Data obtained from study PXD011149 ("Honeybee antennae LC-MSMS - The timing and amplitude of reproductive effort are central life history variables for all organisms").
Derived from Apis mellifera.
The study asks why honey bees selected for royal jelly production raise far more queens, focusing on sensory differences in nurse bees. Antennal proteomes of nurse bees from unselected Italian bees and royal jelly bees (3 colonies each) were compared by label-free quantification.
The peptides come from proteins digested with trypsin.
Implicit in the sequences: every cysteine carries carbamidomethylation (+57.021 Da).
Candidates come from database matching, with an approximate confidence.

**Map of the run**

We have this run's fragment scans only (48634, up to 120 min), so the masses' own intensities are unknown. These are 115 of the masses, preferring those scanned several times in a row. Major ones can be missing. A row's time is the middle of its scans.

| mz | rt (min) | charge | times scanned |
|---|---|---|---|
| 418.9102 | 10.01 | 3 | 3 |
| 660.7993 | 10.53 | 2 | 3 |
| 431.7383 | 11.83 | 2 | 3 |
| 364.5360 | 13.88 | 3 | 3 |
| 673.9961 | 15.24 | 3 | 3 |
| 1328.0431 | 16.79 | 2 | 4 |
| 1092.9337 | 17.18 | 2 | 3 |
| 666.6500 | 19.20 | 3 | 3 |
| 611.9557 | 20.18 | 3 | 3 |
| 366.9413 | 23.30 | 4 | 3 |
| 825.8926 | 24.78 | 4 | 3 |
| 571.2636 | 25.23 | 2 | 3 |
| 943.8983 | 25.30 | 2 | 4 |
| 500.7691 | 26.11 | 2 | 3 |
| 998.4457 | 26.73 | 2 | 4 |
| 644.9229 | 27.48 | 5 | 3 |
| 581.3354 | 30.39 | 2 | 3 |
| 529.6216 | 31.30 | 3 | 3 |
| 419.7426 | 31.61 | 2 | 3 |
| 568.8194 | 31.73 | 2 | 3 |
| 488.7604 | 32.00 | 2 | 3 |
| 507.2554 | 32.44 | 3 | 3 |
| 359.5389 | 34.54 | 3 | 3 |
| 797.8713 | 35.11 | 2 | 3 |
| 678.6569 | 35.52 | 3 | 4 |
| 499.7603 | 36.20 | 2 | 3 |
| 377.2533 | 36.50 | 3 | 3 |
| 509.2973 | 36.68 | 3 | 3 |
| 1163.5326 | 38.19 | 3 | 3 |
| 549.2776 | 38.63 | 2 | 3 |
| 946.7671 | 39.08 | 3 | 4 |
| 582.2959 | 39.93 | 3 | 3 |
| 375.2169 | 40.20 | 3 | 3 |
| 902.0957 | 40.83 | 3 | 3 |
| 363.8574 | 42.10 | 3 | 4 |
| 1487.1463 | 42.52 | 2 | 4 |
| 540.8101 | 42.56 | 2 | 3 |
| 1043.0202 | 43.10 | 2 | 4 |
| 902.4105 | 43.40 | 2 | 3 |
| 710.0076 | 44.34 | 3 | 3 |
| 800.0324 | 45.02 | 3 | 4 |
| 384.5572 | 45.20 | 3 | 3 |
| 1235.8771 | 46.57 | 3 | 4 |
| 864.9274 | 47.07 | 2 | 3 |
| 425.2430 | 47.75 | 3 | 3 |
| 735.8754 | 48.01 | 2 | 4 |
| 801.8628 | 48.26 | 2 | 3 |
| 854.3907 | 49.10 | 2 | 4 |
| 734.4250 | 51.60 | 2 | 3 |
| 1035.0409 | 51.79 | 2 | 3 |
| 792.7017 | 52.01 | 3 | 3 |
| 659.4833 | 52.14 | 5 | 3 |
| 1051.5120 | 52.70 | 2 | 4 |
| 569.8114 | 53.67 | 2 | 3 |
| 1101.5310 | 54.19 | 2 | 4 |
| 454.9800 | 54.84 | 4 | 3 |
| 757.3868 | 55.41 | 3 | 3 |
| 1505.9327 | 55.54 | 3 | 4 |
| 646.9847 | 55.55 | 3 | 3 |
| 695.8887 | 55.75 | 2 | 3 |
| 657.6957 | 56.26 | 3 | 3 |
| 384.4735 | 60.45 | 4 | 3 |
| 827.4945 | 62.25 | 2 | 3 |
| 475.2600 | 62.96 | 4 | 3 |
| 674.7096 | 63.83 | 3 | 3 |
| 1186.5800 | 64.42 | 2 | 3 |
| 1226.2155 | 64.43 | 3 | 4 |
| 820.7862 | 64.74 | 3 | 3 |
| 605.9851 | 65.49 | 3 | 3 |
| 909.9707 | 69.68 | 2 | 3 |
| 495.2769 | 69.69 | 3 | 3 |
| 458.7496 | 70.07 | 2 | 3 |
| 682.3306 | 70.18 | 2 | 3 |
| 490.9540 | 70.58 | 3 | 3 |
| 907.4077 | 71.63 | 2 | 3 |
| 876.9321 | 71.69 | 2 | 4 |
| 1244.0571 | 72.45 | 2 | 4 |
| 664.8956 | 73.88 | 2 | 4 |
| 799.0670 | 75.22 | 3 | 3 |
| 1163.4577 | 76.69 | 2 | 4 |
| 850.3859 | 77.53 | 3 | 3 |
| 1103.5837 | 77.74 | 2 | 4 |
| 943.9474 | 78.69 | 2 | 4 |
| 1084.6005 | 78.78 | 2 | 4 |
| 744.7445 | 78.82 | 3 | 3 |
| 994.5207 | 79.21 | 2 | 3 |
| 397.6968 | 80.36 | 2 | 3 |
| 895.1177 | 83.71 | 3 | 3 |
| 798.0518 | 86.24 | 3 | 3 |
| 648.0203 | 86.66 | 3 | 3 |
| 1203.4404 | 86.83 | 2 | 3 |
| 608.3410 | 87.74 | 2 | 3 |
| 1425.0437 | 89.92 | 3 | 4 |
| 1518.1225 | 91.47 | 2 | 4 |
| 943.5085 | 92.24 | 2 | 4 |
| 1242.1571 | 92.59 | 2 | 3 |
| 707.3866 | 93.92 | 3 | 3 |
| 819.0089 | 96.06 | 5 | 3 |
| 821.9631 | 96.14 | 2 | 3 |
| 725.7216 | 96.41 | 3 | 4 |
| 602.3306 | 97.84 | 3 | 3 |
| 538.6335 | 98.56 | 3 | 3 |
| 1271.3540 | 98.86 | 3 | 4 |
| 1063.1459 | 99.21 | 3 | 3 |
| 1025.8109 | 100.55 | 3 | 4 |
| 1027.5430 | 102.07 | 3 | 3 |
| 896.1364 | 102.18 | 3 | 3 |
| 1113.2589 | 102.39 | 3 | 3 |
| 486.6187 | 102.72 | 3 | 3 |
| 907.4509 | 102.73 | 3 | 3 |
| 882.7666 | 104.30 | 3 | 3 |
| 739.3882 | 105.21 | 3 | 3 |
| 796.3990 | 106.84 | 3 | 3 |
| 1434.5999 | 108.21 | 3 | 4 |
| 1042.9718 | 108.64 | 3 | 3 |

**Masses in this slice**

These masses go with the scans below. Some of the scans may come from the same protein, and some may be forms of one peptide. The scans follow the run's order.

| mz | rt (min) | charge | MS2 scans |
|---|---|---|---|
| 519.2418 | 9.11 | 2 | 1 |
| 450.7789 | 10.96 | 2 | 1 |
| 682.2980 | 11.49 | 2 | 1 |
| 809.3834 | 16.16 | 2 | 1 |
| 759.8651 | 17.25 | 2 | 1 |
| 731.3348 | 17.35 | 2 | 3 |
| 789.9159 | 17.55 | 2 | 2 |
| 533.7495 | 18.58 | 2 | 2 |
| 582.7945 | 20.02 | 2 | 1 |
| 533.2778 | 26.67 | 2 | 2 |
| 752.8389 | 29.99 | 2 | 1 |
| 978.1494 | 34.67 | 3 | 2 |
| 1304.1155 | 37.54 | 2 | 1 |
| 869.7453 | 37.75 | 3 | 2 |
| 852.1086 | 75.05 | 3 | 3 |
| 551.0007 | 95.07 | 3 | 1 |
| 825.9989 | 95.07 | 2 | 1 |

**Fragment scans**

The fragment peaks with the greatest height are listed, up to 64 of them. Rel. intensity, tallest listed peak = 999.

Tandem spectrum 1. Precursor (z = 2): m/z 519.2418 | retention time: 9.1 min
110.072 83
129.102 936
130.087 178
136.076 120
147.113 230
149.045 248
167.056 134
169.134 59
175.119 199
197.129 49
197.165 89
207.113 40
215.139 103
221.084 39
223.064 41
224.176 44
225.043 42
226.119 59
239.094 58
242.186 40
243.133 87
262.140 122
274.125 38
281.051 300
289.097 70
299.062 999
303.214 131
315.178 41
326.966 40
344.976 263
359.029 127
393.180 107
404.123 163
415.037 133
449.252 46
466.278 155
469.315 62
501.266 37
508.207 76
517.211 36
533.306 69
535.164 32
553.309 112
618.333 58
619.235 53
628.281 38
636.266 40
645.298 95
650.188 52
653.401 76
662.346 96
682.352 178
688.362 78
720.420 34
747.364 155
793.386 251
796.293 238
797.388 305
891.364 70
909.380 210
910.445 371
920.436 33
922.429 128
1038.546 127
Best candidate: KLCQDMDK - 99%
From: Atlastin (550886, A0A7M7LPU2)
Fragment matches:
m/z 147.113: y1
m/z 262.140: y2
m/z 393.180: y3
m/z 508.207: y4
m/z 636.266: y5
m/z 796.293: y6
m/z 909.380: y7
m/z 242.186: b2
m/z 645.298: b5
m/z 891.364: b7
m/z 129.102: y1-18
m/z 130.087: y1-17
m/z 619.235: y5-17
m/z 224.176: b2-18
m/z 628.281: b5-17

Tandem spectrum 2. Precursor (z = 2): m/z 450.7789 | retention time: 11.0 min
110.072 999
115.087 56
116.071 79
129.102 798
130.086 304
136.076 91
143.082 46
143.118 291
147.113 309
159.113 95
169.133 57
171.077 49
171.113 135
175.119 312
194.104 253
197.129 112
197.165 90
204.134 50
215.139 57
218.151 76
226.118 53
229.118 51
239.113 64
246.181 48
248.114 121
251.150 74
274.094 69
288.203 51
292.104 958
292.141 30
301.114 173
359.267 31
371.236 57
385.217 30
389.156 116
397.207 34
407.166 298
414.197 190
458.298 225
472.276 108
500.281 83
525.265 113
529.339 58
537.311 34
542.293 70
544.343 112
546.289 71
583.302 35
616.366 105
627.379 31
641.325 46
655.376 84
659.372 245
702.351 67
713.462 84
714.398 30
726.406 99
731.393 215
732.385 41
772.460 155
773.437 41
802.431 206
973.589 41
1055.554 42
Best candidate: KIDGQIVK - 95%
From: Atlastin (550886, A0A7M7LPU2)
Fragment matches:
m/z 147.113: y1
m/z 246.181: y2
m/z 359.267: y3
m/z 544.343: y5
m/z 659.372: y6
m/z 772.460: y7
m/z 542.293: b5
m/z 655.376: b6
m/z 129.102: y1-18
m/z 130.086: y1-17
m/z 397.207: b4-17
m/z 525.265: b5-17
m/z 627.379: a6

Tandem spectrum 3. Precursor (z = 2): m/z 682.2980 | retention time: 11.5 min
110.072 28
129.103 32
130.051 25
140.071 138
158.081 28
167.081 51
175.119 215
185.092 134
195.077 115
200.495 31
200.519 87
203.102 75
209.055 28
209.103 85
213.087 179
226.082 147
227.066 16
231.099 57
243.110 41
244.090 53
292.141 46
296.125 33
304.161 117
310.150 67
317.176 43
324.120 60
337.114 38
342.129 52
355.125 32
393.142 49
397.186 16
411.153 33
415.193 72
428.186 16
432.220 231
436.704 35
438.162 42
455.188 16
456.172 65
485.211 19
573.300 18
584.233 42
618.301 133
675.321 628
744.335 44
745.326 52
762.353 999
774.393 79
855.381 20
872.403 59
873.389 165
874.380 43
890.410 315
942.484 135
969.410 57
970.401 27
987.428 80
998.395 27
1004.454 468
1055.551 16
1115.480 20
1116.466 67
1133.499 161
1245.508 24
Best candidate: ETENQSGWQER - 99%
From: Atlastin (550886, A0A7M7LPU2)
Fragment matches:
m/z 175.119: y1
m/z 304.161: y2
m/z 432.220: y3
m/z 618.301: y4
m/z 675.321: y5
m/z 762.353: y6
m/z 890.410: y7
m/z 1004.454: y8
m/z 1133.499: y9
m/z 231.099: b2
m/z 415.193: y3-17
m/z 745.326: y6-17
m/z 872.403: y7-18
m/z 873.389: y7-17
m/z 436.704: y7-18(2+)
m/z 987.428: y8-17
m/z 1115.480: y9-18
m/z 1116.466: y9-17
m/z 213.087: b2-18
m/z 342.129: b3-18
m/z 456.172: b4-18
m/z 584.233: b5-18
m/z 203.102: a2
m/z 243.110: internal-NQ

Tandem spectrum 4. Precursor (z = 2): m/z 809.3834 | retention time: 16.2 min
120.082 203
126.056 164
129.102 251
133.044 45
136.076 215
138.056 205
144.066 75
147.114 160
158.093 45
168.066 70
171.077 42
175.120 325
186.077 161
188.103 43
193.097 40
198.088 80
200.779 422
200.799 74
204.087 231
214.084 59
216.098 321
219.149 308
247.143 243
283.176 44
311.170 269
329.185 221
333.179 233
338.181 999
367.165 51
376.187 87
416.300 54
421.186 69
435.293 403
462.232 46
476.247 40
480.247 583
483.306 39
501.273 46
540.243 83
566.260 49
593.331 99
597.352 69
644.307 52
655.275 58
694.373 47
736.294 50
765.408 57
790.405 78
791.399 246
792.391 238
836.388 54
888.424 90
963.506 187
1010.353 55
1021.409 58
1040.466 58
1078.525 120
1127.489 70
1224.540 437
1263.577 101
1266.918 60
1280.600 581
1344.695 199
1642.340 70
Best candidate: RALAANPGPDDSDYR - 90%
From: Endocuticle structural glycoprotein SgAbd-2 isoform X1 (727392, A0A7M7G2X8)
Fragment matches:
m/z 175.120: y1
m/z 338.181: y2
m/z 540.243: y4
m/z 655.275: y5
m/z 1021.409: y9
m/z 483.306: b5
m/z 597.352: b6
m/z 963.506: b10
m/z 1078.525: b11
m/z 1280.600: b13
m/z 158.093: y1-17
m/z 1263.577: b13-17
m/z 367.165: internal-PGPD
m/z 136.076: imm. Y

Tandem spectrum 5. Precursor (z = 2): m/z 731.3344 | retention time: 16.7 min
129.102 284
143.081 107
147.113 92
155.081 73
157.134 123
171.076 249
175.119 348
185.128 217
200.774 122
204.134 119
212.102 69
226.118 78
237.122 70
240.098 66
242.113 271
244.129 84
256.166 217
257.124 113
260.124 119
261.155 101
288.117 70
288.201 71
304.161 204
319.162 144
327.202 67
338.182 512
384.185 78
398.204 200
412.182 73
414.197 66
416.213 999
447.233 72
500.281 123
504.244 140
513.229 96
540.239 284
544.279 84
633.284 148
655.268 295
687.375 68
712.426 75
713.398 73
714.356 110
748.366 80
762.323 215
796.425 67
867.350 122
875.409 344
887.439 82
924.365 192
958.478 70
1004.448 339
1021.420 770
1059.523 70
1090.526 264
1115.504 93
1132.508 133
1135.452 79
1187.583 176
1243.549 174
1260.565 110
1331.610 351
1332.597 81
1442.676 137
Compared with scan 4, this peptide measures about 156.10 Da lighter. The peaks in common include scan 4's y1, y2, y4, y5 and y9. Shifted by that mass: scan 4's b5 to 327.202 (b4 here).
Best candidate: ALAANPGPDDSDYR - 99%
From: Endocuticle structural glycoprotein SgAbd-2 isoform X1 (727392, A0A7M7G2X8)
Fragment matches:
m/z 175.119: y1
m/z 338.182: y2
m/z 540.239: y4
m/z 655.268: y5
m/z 867.350: y7
m/z 924.365: y8
m/z 1021.420: y9
m/z 1135.452: y10
m/z 185.128: b2
m/z 256.166: b3
m/z 327.202: b4
m/z 157.134: a2
m/z 257.124: internal-AAN

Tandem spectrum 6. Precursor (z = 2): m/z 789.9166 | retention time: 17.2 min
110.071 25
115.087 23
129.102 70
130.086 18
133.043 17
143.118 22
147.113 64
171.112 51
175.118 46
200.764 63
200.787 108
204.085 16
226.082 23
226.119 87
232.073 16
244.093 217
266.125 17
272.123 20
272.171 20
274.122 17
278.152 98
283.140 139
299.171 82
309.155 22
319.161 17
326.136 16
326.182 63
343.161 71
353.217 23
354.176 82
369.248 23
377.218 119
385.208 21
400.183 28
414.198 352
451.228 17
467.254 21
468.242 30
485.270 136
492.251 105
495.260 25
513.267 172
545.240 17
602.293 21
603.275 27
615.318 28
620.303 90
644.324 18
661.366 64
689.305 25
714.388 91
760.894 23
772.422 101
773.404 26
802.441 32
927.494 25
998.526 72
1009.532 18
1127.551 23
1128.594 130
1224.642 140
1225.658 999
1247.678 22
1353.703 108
Best candidate: PQGAPPTQTEIVQGR - 70%
From: Endocuticle structural glycoprotein SgAbd-2 isoform X1 (727392, A0A7M7G2X8), if the peptide is right
Fragment matches:
m/z 175.118: y1
m/z 802.441: y7
m/z 1128.594: y10
m/z 1225.658: y11
m/z 1353.703: y13
m/z 226.119: b2
m/z 283.140: b3
m/z 354.176: b4
m/z 451.228: b5
m/z 326.182: a4

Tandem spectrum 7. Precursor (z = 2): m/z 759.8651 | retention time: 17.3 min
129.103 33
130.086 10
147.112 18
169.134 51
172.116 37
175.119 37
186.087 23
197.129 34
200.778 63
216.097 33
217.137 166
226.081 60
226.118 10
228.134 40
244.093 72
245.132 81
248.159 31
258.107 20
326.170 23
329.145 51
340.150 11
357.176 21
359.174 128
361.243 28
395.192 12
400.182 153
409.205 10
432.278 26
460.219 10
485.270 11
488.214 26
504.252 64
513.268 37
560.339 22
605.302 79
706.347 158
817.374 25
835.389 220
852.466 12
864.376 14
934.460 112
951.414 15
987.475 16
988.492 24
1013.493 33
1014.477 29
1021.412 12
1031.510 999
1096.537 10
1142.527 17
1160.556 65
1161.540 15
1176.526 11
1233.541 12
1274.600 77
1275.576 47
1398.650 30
Best candidate: MLNEPVETTGGTGGR - 99%
From: UV excision repair protein RAD23 (409340, A0A7M7R754)
Fragment matches:
m/z 175.119: y1
m/z 504.252: y6
m/z 605.302: y7
m/z 706.347: y8
m/z 835.389: y9
m/z 934.460: y10
m/z 1031.510: y11
m/z 1160.556: y12
m/z 1274.600: y13
m/z 245.132: b2
m/z 359.174: b3
m/z 488.214: b4
m/z 817.374: y9-18
m/z 1013.493: y11-18
m/z 1014.477: y11-17
m/z 217.137: a2
m/z 460.219: a4
m/z 169.134: internal-PV-28
m/z 197.129: internal-PV
m/z 216.097: internal-TGG
m/z 226.081: internal-NE-18
m/z 228.134: internal-LN
m/z 244.093: internal-NE
m/z 326.170: internal-EPV
m/z 357.176: internal-LNE

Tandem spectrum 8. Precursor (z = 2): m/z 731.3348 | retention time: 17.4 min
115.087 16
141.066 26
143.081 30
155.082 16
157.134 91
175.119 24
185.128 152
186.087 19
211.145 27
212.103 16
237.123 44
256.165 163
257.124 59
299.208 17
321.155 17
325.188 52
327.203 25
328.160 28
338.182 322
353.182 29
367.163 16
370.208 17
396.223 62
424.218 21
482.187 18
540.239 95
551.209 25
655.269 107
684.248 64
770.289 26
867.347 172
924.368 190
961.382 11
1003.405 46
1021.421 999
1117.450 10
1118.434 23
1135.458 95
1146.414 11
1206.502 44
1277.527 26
Same precursor as scan 5. The peaks in common include scan 5's y1, y2, y4, y5, y7, y8, y9 and y10.
Best candidate: ALAANPGPDDSDYR - 99%
From: Endocuticle structural glycoprotein SgAbd-2 isoform X1 (727392, A0A7M7G2X8)
Fragment matches:
m/z 175.119: y1
m/z 338.182: y2
m/z 540.239: y4
m/z 655.269: y5
m/z 770.289: y6
m/z 867.347: y7
m/z 924.368: y8
m/z 1021.421: y9
m/z 1135.458: y10
m/z 1206.502: y11
m/z 1277.527: y12
m/z 185.128: b2
m/z 256.165: b3
m/z 327.203: b4
m/z 321.155: y2-17
m/z 1003.405: y9-18
m/z 1117.450: y10-18
m/z 1118.434: y10-17
m/z 424.218: b5-17
m/z 157.134: a2
m/z 299.208: a4
m/z 115.087: internal-AA-28
m/z 143.081: internal-AA
m/z 155.082: internal-PG
m/z 186.087: internal-AN
m/z 212.103: internal-NP
m/z 257.124: internal-AAN
m/z 367.163: internal-PGPD
m/z 370.208: internal-LAAN
m/z 482.187: internal-PGPDD

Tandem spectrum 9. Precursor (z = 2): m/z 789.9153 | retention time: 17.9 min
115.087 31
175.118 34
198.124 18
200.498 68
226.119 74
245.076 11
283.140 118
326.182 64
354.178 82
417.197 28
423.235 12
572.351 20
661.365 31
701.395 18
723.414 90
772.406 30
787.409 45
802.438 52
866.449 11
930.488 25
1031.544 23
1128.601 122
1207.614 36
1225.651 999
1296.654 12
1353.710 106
Best candidate: PQGAPPTQTEIVQGR - 99%
From: Endocuticle structural glycoprotein SgAbd-2 isoform X1 (727392, A0A7M7G2X8)
Fragment matches:
m/z 175.118: y1
m/z 572.351: y5
m/z 701.395: y6
m/z 802.438: y7
m/z 930.488: y8
m/z 1031.544: y9
m/z 1128.601: y10
m/z 1225.651: y11
m/z 1353.710: y13
m/z 226.119: b2
m/z 283.140: b3
m/z 354.178: b4
m/z 198.124: a2
m/z 326.182: a4

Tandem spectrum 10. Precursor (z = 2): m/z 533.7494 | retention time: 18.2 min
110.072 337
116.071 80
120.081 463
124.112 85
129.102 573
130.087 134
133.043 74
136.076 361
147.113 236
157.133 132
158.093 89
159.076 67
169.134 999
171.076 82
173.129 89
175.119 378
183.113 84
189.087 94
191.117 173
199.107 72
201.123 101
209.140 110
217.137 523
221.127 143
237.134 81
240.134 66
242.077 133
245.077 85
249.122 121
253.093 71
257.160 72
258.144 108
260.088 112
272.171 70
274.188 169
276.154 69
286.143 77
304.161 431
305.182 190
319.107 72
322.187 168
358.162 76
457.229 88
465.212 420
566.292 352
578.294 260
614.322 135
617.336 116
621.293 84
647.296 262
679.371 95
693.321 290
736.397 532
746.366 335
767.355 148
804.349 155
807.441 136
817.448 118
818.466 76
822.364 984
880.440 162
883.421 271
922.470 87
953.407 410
Best candidate: LMEDICGTK - 99%
From: Atlastin (550886, A0A7M7LPU2)
Fragment matches:
m/z 147.113: y1
m/z 305.182: y3
m/z 465.212: y4
m/z 578.294: y5
m/z 693.321: y6
m/z 822.364: y7
m/z 953.407: y8
m/z 129.102: y1-18
m/z 130.087: y1-17
m/z 804.349: y7-18
m/z 217.137: a2
m/z 319.107: internal-CGT
m/z 358.162: internal-EDI
m/z 133.043: imm. C(cam)

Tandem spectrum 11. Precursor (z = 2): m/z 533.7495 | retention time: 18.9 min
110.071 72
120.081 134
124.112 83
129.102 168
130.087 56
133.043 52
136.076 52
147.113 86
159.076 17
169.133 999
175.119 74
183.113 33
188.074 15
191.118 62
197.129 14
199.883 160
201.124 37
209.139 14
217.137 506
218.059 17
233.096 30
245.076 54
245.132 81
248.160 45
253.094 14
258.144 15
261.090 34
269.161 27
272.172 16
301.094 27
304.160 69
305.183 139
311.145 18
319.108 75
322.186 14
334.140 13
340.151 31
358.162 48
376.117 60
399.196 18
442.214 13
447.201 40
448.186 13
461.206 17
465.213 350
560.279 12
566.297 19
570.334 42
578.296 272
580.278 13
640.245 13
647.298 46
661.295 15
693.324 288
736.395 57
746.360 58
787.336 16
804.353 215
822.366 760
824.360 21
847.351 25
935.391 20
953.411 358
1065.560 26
Same precursor as scan 10. The peaks in common include scan 10's y1, y3, y4, y5, y6, y7 and y8.
Best candidate: LMEDICGTK - 99%
From: Atlastin (550886, A0A7M7LPU2)
Fragment matches:
m/z 147.113: y1
m/z 248.160: y2
m/z 305.183: y3
m/z 465.213: y4
m/z 578.296: y5
m/z 693.324: y6
m/z 822.366: y7
m/z 953.411: y8
m/z 245.132: b2
m/z 129.102: y1-18
m/z 130.087: y1-17
m/z 447.201: y4-18
m/z 448.186: y4-17
m/z 804.353: y7-18
m/z 935.391: y8-18
m/z 217.137: a2
m/z 159.076: internal-GT
m/z 218.059: internal-CG
m/z 233.096: internal-ME-28
m/z 245.076: internal-ED
m/z 261.090: internal-ME
m/z 319.108: internal-CGT
m/z 340.151: internal-EDI-18
m/z 358.162: internal-EDI
m/z 376.117: internal-MED
m/z 133.043: imm. C(cam)

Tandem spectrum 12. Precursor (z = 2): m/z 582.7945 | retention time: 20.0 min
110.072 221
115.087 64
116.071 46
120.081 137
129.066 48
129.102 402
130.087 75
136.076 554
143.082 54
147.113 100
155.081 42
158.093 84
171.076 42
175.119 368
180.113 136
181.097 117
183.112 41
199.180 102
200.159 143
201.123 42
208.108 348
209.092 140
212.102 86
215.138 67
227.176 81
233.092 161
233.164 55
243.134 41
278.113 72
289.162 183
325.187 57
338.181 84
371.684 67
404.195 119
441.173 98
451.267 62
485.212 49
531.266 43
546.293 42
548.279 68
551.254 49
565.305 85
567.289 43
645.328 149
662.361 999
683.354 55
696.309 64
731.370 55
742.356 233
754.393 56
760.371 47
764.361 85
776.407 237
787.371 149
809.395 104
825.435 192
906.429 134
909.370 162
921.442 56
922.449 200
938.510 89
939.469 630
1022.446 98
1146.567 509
Best candidate: QPYNPNLYR - 99%
From: Endocuticle structural glycoprotein SgAbd-2 isoform X1 (727392, A0A7M7G2X8)
Fragment matches:
m/z 175.119: y1
m/z 338.181: y2
m/z 451.267: y3
m/z 565.305: y4
m/z 662.361: y5
m/z 776.407: y6
m/z 939.469: y7
m/z 158.093: y1-17
m/z 548.279: y4-17
m/z 645.328: y5-17
m/z 922.449: y7-17
m/z 208.108: b2-18
m/z 209.092: b2-17
m/z 485.212: b4-18
m/z 696.309: b6-18
m/z 809.395: b7-18
m/z 212.102: internal-NP
m/z 278.113: internal-YN
m/z 325.187: internal-PNL
m/z 136.076: imm. Y

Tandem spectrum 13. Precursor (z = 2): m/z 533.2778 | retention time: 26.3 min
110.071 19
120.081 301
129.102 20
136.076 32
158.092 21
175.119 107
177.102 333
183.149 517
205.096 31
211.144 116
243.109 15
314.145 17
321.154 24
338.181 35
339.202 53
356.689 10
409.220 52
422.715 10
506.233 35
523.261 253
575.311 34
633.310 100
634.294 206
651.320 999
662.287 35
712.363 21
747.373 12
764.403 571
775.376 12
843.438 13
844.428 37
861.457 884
Best candidate: GFPIQNAYR - 99%
From: Endocuticle structural glycoprotein SgAbd-2 isoform X1 (727392, A0A7M7G2X8)
Fragment matches:
m/z 175.119: y1
m/z 338.181: y2
m/z 409.220: y3
m/z 523.261: y4
m/z 651.320: y5
m/z 764.403: y6
m/z 861.457: y7
m/z 205.096: b2
m/z 158.092: y1-17
m/z 321.154: y2-17
m/z 506.233: y4-17
m/z 634.294: y5-17
m/z 747.373: y6-17
m/z 844.428: y7-17
m/z 422.715: y7-17(2+)
m/z 177.102: a2
m/z 183.149: internal-PI-28
m/z 211.144: internal-PI
m/z 243.109: internal-QN
m/z 314.145: internal-QNA
m/z 339.202: internal-PIQ
m/z 120.081: imm. F
m/z 136.076: imm. Y

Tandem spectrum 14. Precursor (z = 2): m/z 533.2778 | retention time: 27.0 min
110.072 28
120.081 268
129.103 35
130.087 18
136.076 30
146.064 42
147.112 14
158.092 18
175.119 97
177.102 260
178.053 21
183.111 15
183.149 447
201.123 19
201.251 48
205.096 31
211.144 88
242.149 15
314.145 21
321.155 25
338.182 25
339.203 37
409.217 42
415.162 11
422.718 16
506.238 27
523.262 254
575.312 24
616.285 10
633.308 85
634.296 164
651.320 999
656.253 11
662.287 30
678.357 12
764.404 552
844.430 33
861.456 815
The same precursor as scan 13. Shared peaks include scan 13's b2, y1, y2, y3, y4, y5, y6 and y7.
Best candidate: GFPIQNAYR - 99%
From: Endocuticle structural glycoprotein SgAbd-2 isoform X1 (727392, A0A7M7G2X8)
Fragment matches:
m/z 175.119: y1
m/z 338.182: y2
m/z 409.217: y3
m/z 523.262: y4
m/z 651.320: y5
m/z 764.404: y6
m/z 861.456: y7
m/z 205.096: b2
m/z 158.092: y1-17
m/z 321.155: y2-17
m/z 506.238: y4-17
m/z 634.296: y5-17
m/z 844.430: y7-17
m/z 422.718: y7-17(2+)
m/z 177.102: a2
m/z 183.149: internal-PI-28
m/z 211.144: internal-PI
m/z 242.149: internal-IQ
m/z 314.145: internal-QNA
m/z 339.203: internal-PIQ
m/z 120.081: imm. F
m/z 136.076: imm. Y

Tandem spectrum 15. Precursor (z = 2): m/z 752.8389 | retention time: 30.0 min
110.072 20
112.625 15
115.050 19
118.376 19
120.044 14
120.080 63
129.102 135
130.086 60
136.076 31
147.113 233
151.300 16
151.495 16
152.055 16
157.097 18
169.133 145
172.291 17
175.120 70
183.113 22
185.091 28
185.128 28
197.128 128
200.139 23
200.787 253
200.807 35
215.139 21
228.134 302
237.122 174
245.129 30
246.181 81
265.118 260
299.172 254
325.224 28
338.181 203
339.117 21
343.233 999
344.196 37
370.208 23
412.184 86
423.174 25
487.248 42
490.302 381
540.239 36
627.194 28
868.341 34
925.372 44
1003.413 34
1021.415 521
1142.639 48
Compared with scan 8, this peptide measures about 43.01 Da heavier. Shared peaks include that scan's y1, y2, y4 and y9. Shifted by that mass: scan 8's b2 to 228.134, b3 to 299.172, b4 to 370.208.
Best candidate: (carb)-ALAANPGPDDSDYR - 90%
From: Endocuticle structural glycoprotein SgAbd-2 isoform X1 (727392, A0A7M7G2X8)
Fragment matches:
m/z 175.120: y1
m/z 338.181: y2
m/z 540.239: y4
m/z 1021.415: y9
m/z 115.050: b1
m/z 228.134: b2
m/z 299.172: b3
m/z 370.208: b4
m/z 1003.413: y9-18
m/z 200.139: a2
m/z 136.076: imm. Y

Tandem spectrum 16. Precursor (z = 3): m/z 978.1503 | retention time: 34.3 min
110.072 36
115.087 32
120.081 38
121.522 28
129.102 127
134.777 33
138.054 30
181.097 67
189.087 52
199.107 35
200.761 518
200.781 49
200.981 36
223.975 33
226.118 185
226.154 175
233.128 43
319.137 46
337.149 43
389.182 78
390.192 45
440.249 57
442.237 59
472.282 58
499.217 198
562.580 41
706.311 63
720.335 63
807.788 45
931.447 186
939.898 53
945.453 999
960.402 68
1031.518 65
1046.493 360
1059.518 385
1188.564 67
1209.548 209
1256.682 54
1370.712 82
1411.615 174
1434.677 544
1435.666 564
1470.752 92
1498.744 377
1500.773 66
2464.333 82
Best candidate: STPRPTYQQPTIQPQYTPQYNNPGR - 90%
From: Endocuticle structural glycoprotein SgAbd-2 isoform X1 (727392, A0A7M7G2X8)
Fragment matches:
m/z 720.335: y6
m/z 945.453: y8
m/z 1046.493: y9
m/z 1209.548: y10
m/z 1434.677: y12
m/z 189.087: b2
m/z 442.237: b4
m/z 931.447: b8
m/z 1059.518: b9
m/z 1370.712: b12
m/z 1498.744: b13
m/z 1188.564: b20(2+)
m/z 1031.518: a9
m/z 1470.752: a13
m/z 181.097: internal-TP-18
m/z 199.107: internal-TP
m/z 226.118: internal-QP
m/z 440.249: internal-QPTI

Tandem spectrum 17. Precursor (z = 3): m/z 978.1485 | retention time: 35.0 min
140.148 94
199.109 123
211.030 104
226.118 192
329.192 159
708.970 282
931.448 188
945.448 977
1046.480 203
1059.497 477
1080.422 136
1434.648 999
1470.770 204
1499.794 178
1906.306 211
The same precursor as scan 16. Recurring here: scan 16's b8, y8 and y12.
Best candidate: STPRPTYQQPTIQPQYTPQYNNPGR - 60%
From: Endocuticle structural glycoprotein SgAbd-2 isoform X1 (727392, A0A7M7G2X8), if the peptide is right
Fragment matches:
m/z 329.192: y3
m/z 945.448: y8
m/z 1434.648: y12
m/z 931.448: b8
m/z 199.109: internal-TP
m/z 226.118: internal-QP

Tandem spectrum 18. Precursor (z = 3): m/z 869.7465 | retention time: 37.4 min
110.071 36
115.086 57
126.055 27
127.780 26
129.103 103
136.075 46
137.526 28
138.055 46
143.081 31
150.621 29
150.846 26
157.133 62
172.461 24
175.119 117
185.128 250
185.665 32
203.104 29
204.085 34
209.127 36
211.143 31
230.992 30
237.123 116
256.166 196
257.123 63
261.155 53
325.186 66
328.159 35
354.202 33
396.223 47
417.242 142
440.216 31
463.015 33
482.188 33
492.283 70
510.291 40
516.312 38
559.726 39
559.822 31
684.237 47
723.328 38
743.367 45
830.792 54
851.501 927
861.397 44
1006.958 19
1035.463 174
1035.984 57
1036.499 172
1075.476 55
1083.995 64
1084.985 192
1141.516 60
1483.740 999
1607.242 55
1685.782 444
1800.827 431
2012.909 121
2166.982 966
Against scan 8, the neutral mass is about 1145.56 Da heavier. The peaks in common include that scan's b2, b3 and y1. Moved by the same mass: that scan's y2 to 1483.740 (y11 here), y5 to 1800.827 (y14 here), y7 to 2012.909 (y16 here), y9 to 2166.982 (y18 here).
Best candidate: ALAANPGPDDSDYRQPYNPNLYR - 90%
From: Endocuticle structural glycoprotein SgAbd-2 isoform X1 (727392, A0A7M7G2X8)
Fragment matches:
m/z 175.119: y1
m/z 1483.740: y11
m/z 1800.827: y14
m/z 2012.909: y16
m/z 1006.958: y16(2+)
m/z 1035.463: y17(2+)
m/z 2166.982: y18
m/z 1083.995: y18(2+)
m/z 185.128: b2
m/z 256.166: b3
m/z 1075.476: y18-17(2+)
m/z 157.133: a2
m/z 115.086: internal-AA-28
m/z 143.081: internal-AA
m/z 257.123: internal-AAN
m/z 325.186: internal-PNL
m/z 482.188: internal-PGPDD
m/z 136.075: imm. Y

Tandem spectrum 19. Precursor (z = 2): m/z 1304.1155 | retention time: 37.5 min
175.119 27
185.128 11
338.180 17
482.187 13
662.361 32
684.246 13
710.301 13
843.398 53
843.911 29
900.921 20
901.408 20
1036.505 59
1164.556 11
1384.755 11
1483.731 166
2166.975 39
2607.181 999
Same neutral mass as scan 18, at another charge and at about the same time. Shared peaks include that scan's b2, y1, y11 and y18.
Best candidate: ALAANPGPDDSDYRQPYNPNLYR - 90%
From: Endocuticle structural glycoprotein SgAbd-2 isoform X1 (727392, A0A7M7G2X8)
Fragment matches:
m/z 175.119: y1
m/z 338.180: y2
m/z 662.361: y5
m/z 1036.505: y8
m/z 1483.731: y11
m/z 843.398: y13(2+)
m/z 900.921: y14(2+)
m/z 2166.975: y18
m/z 185.128: b2
m/z 482.187: internal-PGPDD

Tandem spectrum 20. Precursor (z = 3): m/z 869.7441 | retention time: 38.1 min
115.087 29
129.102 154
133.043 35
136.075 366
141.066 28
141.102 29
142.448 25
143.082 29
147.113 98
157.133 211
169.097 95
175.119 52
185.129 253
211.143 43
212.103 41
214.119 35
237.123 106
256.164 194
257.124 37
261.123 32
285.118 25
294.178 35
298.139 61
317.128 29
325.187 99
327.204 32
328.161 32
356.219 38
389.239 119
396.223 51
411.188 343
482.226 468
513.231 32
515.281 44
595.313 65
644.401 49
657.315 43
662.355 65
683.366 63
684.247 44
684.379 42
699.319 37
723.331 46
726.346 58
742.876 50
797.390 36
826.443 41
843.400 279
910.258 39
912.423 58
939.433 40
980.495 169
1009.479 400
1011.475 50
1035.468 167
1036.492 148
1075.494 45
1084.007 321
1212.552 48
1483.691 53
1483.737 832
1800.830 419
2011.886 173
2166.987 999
The same neutral mass as scan 19, at another charge. Recurring here: that scan's b2, y1, y5, y11, y13(2+) and y18.
Best candidate: ALAANPGPDDSDYRQPYNPNLYR - 99%
From: Endocuticle structural glycoprotein SgAbd-2 isoform X1 (727392, A0A7M7G2X8)
Fragment matches:
m/z 175.119: y1
m/z 662.355: y5
m/z 1483.737: y11
m/z 843.400: y13(2+)
m/z 1800.830: y14
m/z 1035.468: y17(2+)
m/z 2166.987: y18
m/z 1084.007: y18(2+)
m/z 185.129: b2
m/z 256.164: b3
m/z 327.204: b4
m/z 595.313: b7
m/z 1075.494: y18-17(2+)
m/z 157.133: a2
m/z 115.087: internal-AA-28
m/z 143.082: internal-AA
m/z 212.103: internal-NP
m/z 257.124: internal-AAN
m/z 261.123: internal-PY
m/z 325.187: internal-PNL
m/z 136.075: imm. Y

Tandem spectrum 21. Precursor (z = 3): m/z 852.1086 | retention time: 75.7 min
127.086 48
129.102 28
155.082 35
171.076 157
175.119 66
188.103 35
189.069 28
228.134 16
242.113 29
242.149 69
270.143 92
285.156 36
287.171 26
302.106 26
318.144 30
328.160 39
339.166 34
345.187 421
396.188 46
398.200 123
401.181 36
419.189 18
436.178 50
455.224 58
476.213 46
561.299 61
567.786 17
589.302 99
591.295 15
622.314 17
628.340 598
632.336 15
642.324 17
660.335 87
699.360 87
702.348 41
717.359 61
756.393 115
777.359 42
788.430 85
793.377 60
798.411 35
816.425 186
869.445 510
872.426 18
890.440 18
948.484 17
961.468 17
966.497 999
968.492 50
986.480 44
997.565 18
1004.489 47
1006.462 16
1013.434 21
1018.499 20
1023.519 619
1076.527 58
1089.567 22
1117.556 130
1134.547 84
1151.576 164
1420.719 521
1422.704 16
Best candidate: no peptide assigned

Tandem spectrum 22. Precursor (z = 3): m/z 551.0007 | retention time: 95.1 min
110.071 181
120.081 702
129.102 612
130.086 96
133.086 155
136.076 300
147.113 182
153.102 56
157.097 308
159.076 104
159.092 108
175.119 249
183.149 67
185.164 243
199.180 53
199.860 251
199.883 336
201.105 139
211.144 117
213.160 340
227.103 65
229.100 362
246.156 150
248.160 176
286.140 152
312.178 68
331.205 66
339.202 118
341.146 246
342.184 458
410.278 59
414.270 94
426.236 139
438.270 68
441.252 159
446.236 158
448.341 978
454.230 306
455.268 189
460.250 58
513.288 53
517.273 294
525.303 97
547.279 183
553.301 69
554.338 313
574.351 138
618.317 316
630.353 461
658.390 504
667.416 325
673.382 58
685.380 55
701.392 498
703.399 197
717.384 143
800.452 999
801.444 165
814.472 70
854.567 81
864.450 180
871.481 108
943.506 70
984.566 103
Best candidate: VLIPMLLAPENLVTK - 99%
From: Atlastin (550886, A0A7M7LPU2)
Fragment matches:
m/z 147.113: y1
m/z 248.160: y2
m/z 574.351: y5
m/z 703.399: y6
m/z 800.452: y7
m/z 871.481: y8
m/z 984.566: y9
m/z 213.160: b2
m/z 554.338: b5
m/z 667.416: b6
m/z 129.102: y1-18
m/z 130.086: y1-17
m/z 685.380: y6-18
m/z 185.164: a2
m/z 341.146: internal-PEN
m/z 342.184: internal-IPM
m/z 454.230: internal-PENL
m/z 455.268: internal-LIPM
m/z 553.301: internal-PENLV

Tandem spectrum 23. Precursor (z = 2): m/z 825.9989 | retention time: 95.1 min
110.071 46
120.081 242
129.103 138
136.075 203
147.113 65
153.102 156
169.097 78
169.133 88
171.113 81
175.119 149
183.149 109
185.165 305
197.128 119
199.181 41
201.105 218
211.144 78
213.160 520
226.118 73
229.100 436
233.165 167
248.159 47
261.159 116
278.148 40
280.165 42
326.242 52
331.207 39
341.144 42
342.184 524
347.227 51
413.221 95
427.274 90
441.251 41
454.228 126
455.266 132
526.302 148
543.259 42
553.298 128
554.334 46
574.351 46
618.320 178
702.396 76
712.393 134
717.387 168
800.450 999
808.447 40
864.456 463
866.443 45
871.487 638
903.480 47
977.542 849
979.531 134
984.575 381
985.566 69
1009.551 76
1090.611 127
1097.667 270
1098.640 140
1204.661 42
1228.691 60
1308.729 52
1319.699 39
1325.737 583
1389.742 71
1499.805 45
The same neutral mass as scan 22, in a different charge state and at about the same time. Shared peaks include scan 22's b2, b5, y1, y2, y5, y7, y8 and y9.
Best candidate: VLIPMLLAPENLVTK - 99%
From: Atlastin (550886, A0A7M7LPU2)
Fragment matches:
m/z 147.113: y1
m/z 248.159: y2
m/z 347.227: y3
m/z 574.351: y5
m/z 800.450: y7
m/z 871.487: y8
m/z 984.575: y9
m/z 1097.667: y10
m/z 1228.691: y11
m/z 1325.737: y12
m/z 213.160: b2
m/z 326.242: b3
m/z 554.334: b5
m/z 129.103: y1-18
m/z 1308.729: y12-17
m/z 185.165: a2
m/z 341.144: internal-PEN
m/z 342.184: internal-IPM
m/z 454.228: internal-PENL
m/z 455.266: internal-LIPM
m/z 526.302: internal-PMLLA
m/z 553.298: internal-PENLV

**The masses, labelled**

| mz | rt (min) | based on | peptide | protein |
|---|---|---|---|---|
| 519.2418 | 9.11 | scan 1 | KLCQDMDK | Atlastin (A0A7M7LPU2) |
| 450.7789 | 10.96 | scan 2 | KIDGQIVK | Atlastin (A0A7M7LPU2) |
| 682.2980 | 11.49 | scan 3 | ETENQSGWQER | Atlastin (A0A7M7LPU2) |
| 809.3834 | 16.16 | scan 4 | RALAANPGPDDSDYR | Endocuticle structural glycoprotein SgAbd-2 isoform X1 (A0A7M7G2X8) |
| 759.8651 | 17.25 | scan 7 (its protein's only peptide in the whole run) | MLNEPVETTGGTGGR | UV excision repair protein RAD23 (A0A7M7R754) (rests on one peptide) |
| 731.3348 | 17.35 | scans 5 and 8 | ALAANPGPDDSDYR | Endocuticle structural glycoprotein SgAbd-2 isoform X1 (A0A7M7G2X8) |
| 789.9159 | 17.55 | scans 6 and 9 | PQGAPPTQTEIVQGR | Endocuticle structural glycoprotein SgAbd-2 isoform X1 (A0A7M7G2X8) |
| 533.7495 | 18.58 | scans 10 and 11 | LMEDICGTK | Atlastin (A0A7M7LPU2) |
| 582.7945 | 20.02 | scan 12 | QPYNPNLYR | Endocuticle structural glycoprotein SgAbd-2 isoform X1 (A0A7M7G2X8) |
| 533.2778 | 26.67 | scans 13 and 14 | GFPIQNAYR | Endocuticle structural glycoprotein SgAbd-2 isoform X1 (A0A7M7G2X8) |
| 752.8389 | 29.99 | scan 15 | (carb)-ALAANPGPDDSDYR | Endocuticle structural glycoprotein SgAbd-2 isoform X1 (A0A7M7G2X8) |
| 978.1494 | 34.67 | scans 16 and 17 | STPRPTYQQPTIQPQYTPQYNNPGR | Endocuticle structural glycoprotein SgAbd-2 isoform X1 (A0A7M7G2X8) |
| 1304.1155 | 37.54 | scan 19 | ALAANPGPDDSDYRQPYNPNLYR | Endocuticle structural glycoprotein SgAbd-2 isoform X1 (A0A7M7G2X8) |
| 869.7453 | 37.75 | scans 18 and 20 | ALAANPGPDDSDYRQPYNPNLYR | Endocuticle structural glycoprotein SgAbd-2 isoform X1 (A0A7M7G2X8) |
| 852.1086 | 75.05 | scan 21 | unlabelled | - |
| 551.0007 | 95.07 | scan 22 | VLIPMLLAPENLVTK | Atlastin (A0A7M7LPU2) |
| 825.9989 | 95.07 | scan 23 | VLIPMLLAPENLVTK | Atlastin (A0A7M7LPU2) |

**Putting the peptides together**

- Scans 1, 2, 3, 10, 11, 22 and 23: 5 peptides of Atlastin (550886, A0A7M7LPU2). These scans cover residues 73-83, 372-394, 443-451 and 493-500 of its 633 residues.
- Scans 4, 5, 8, 9, 12, 13, 14, 15, 16, 18, 19 and 20: 7 peptides of Endocuticle structural glycoprotein SgAbd-2 isoform X1 (727392, A0A7M7G2X8). These scans cover residues 23-56, 91-105 and 146-169 of its 171 residues. Scans 6 and 17 may belong here too.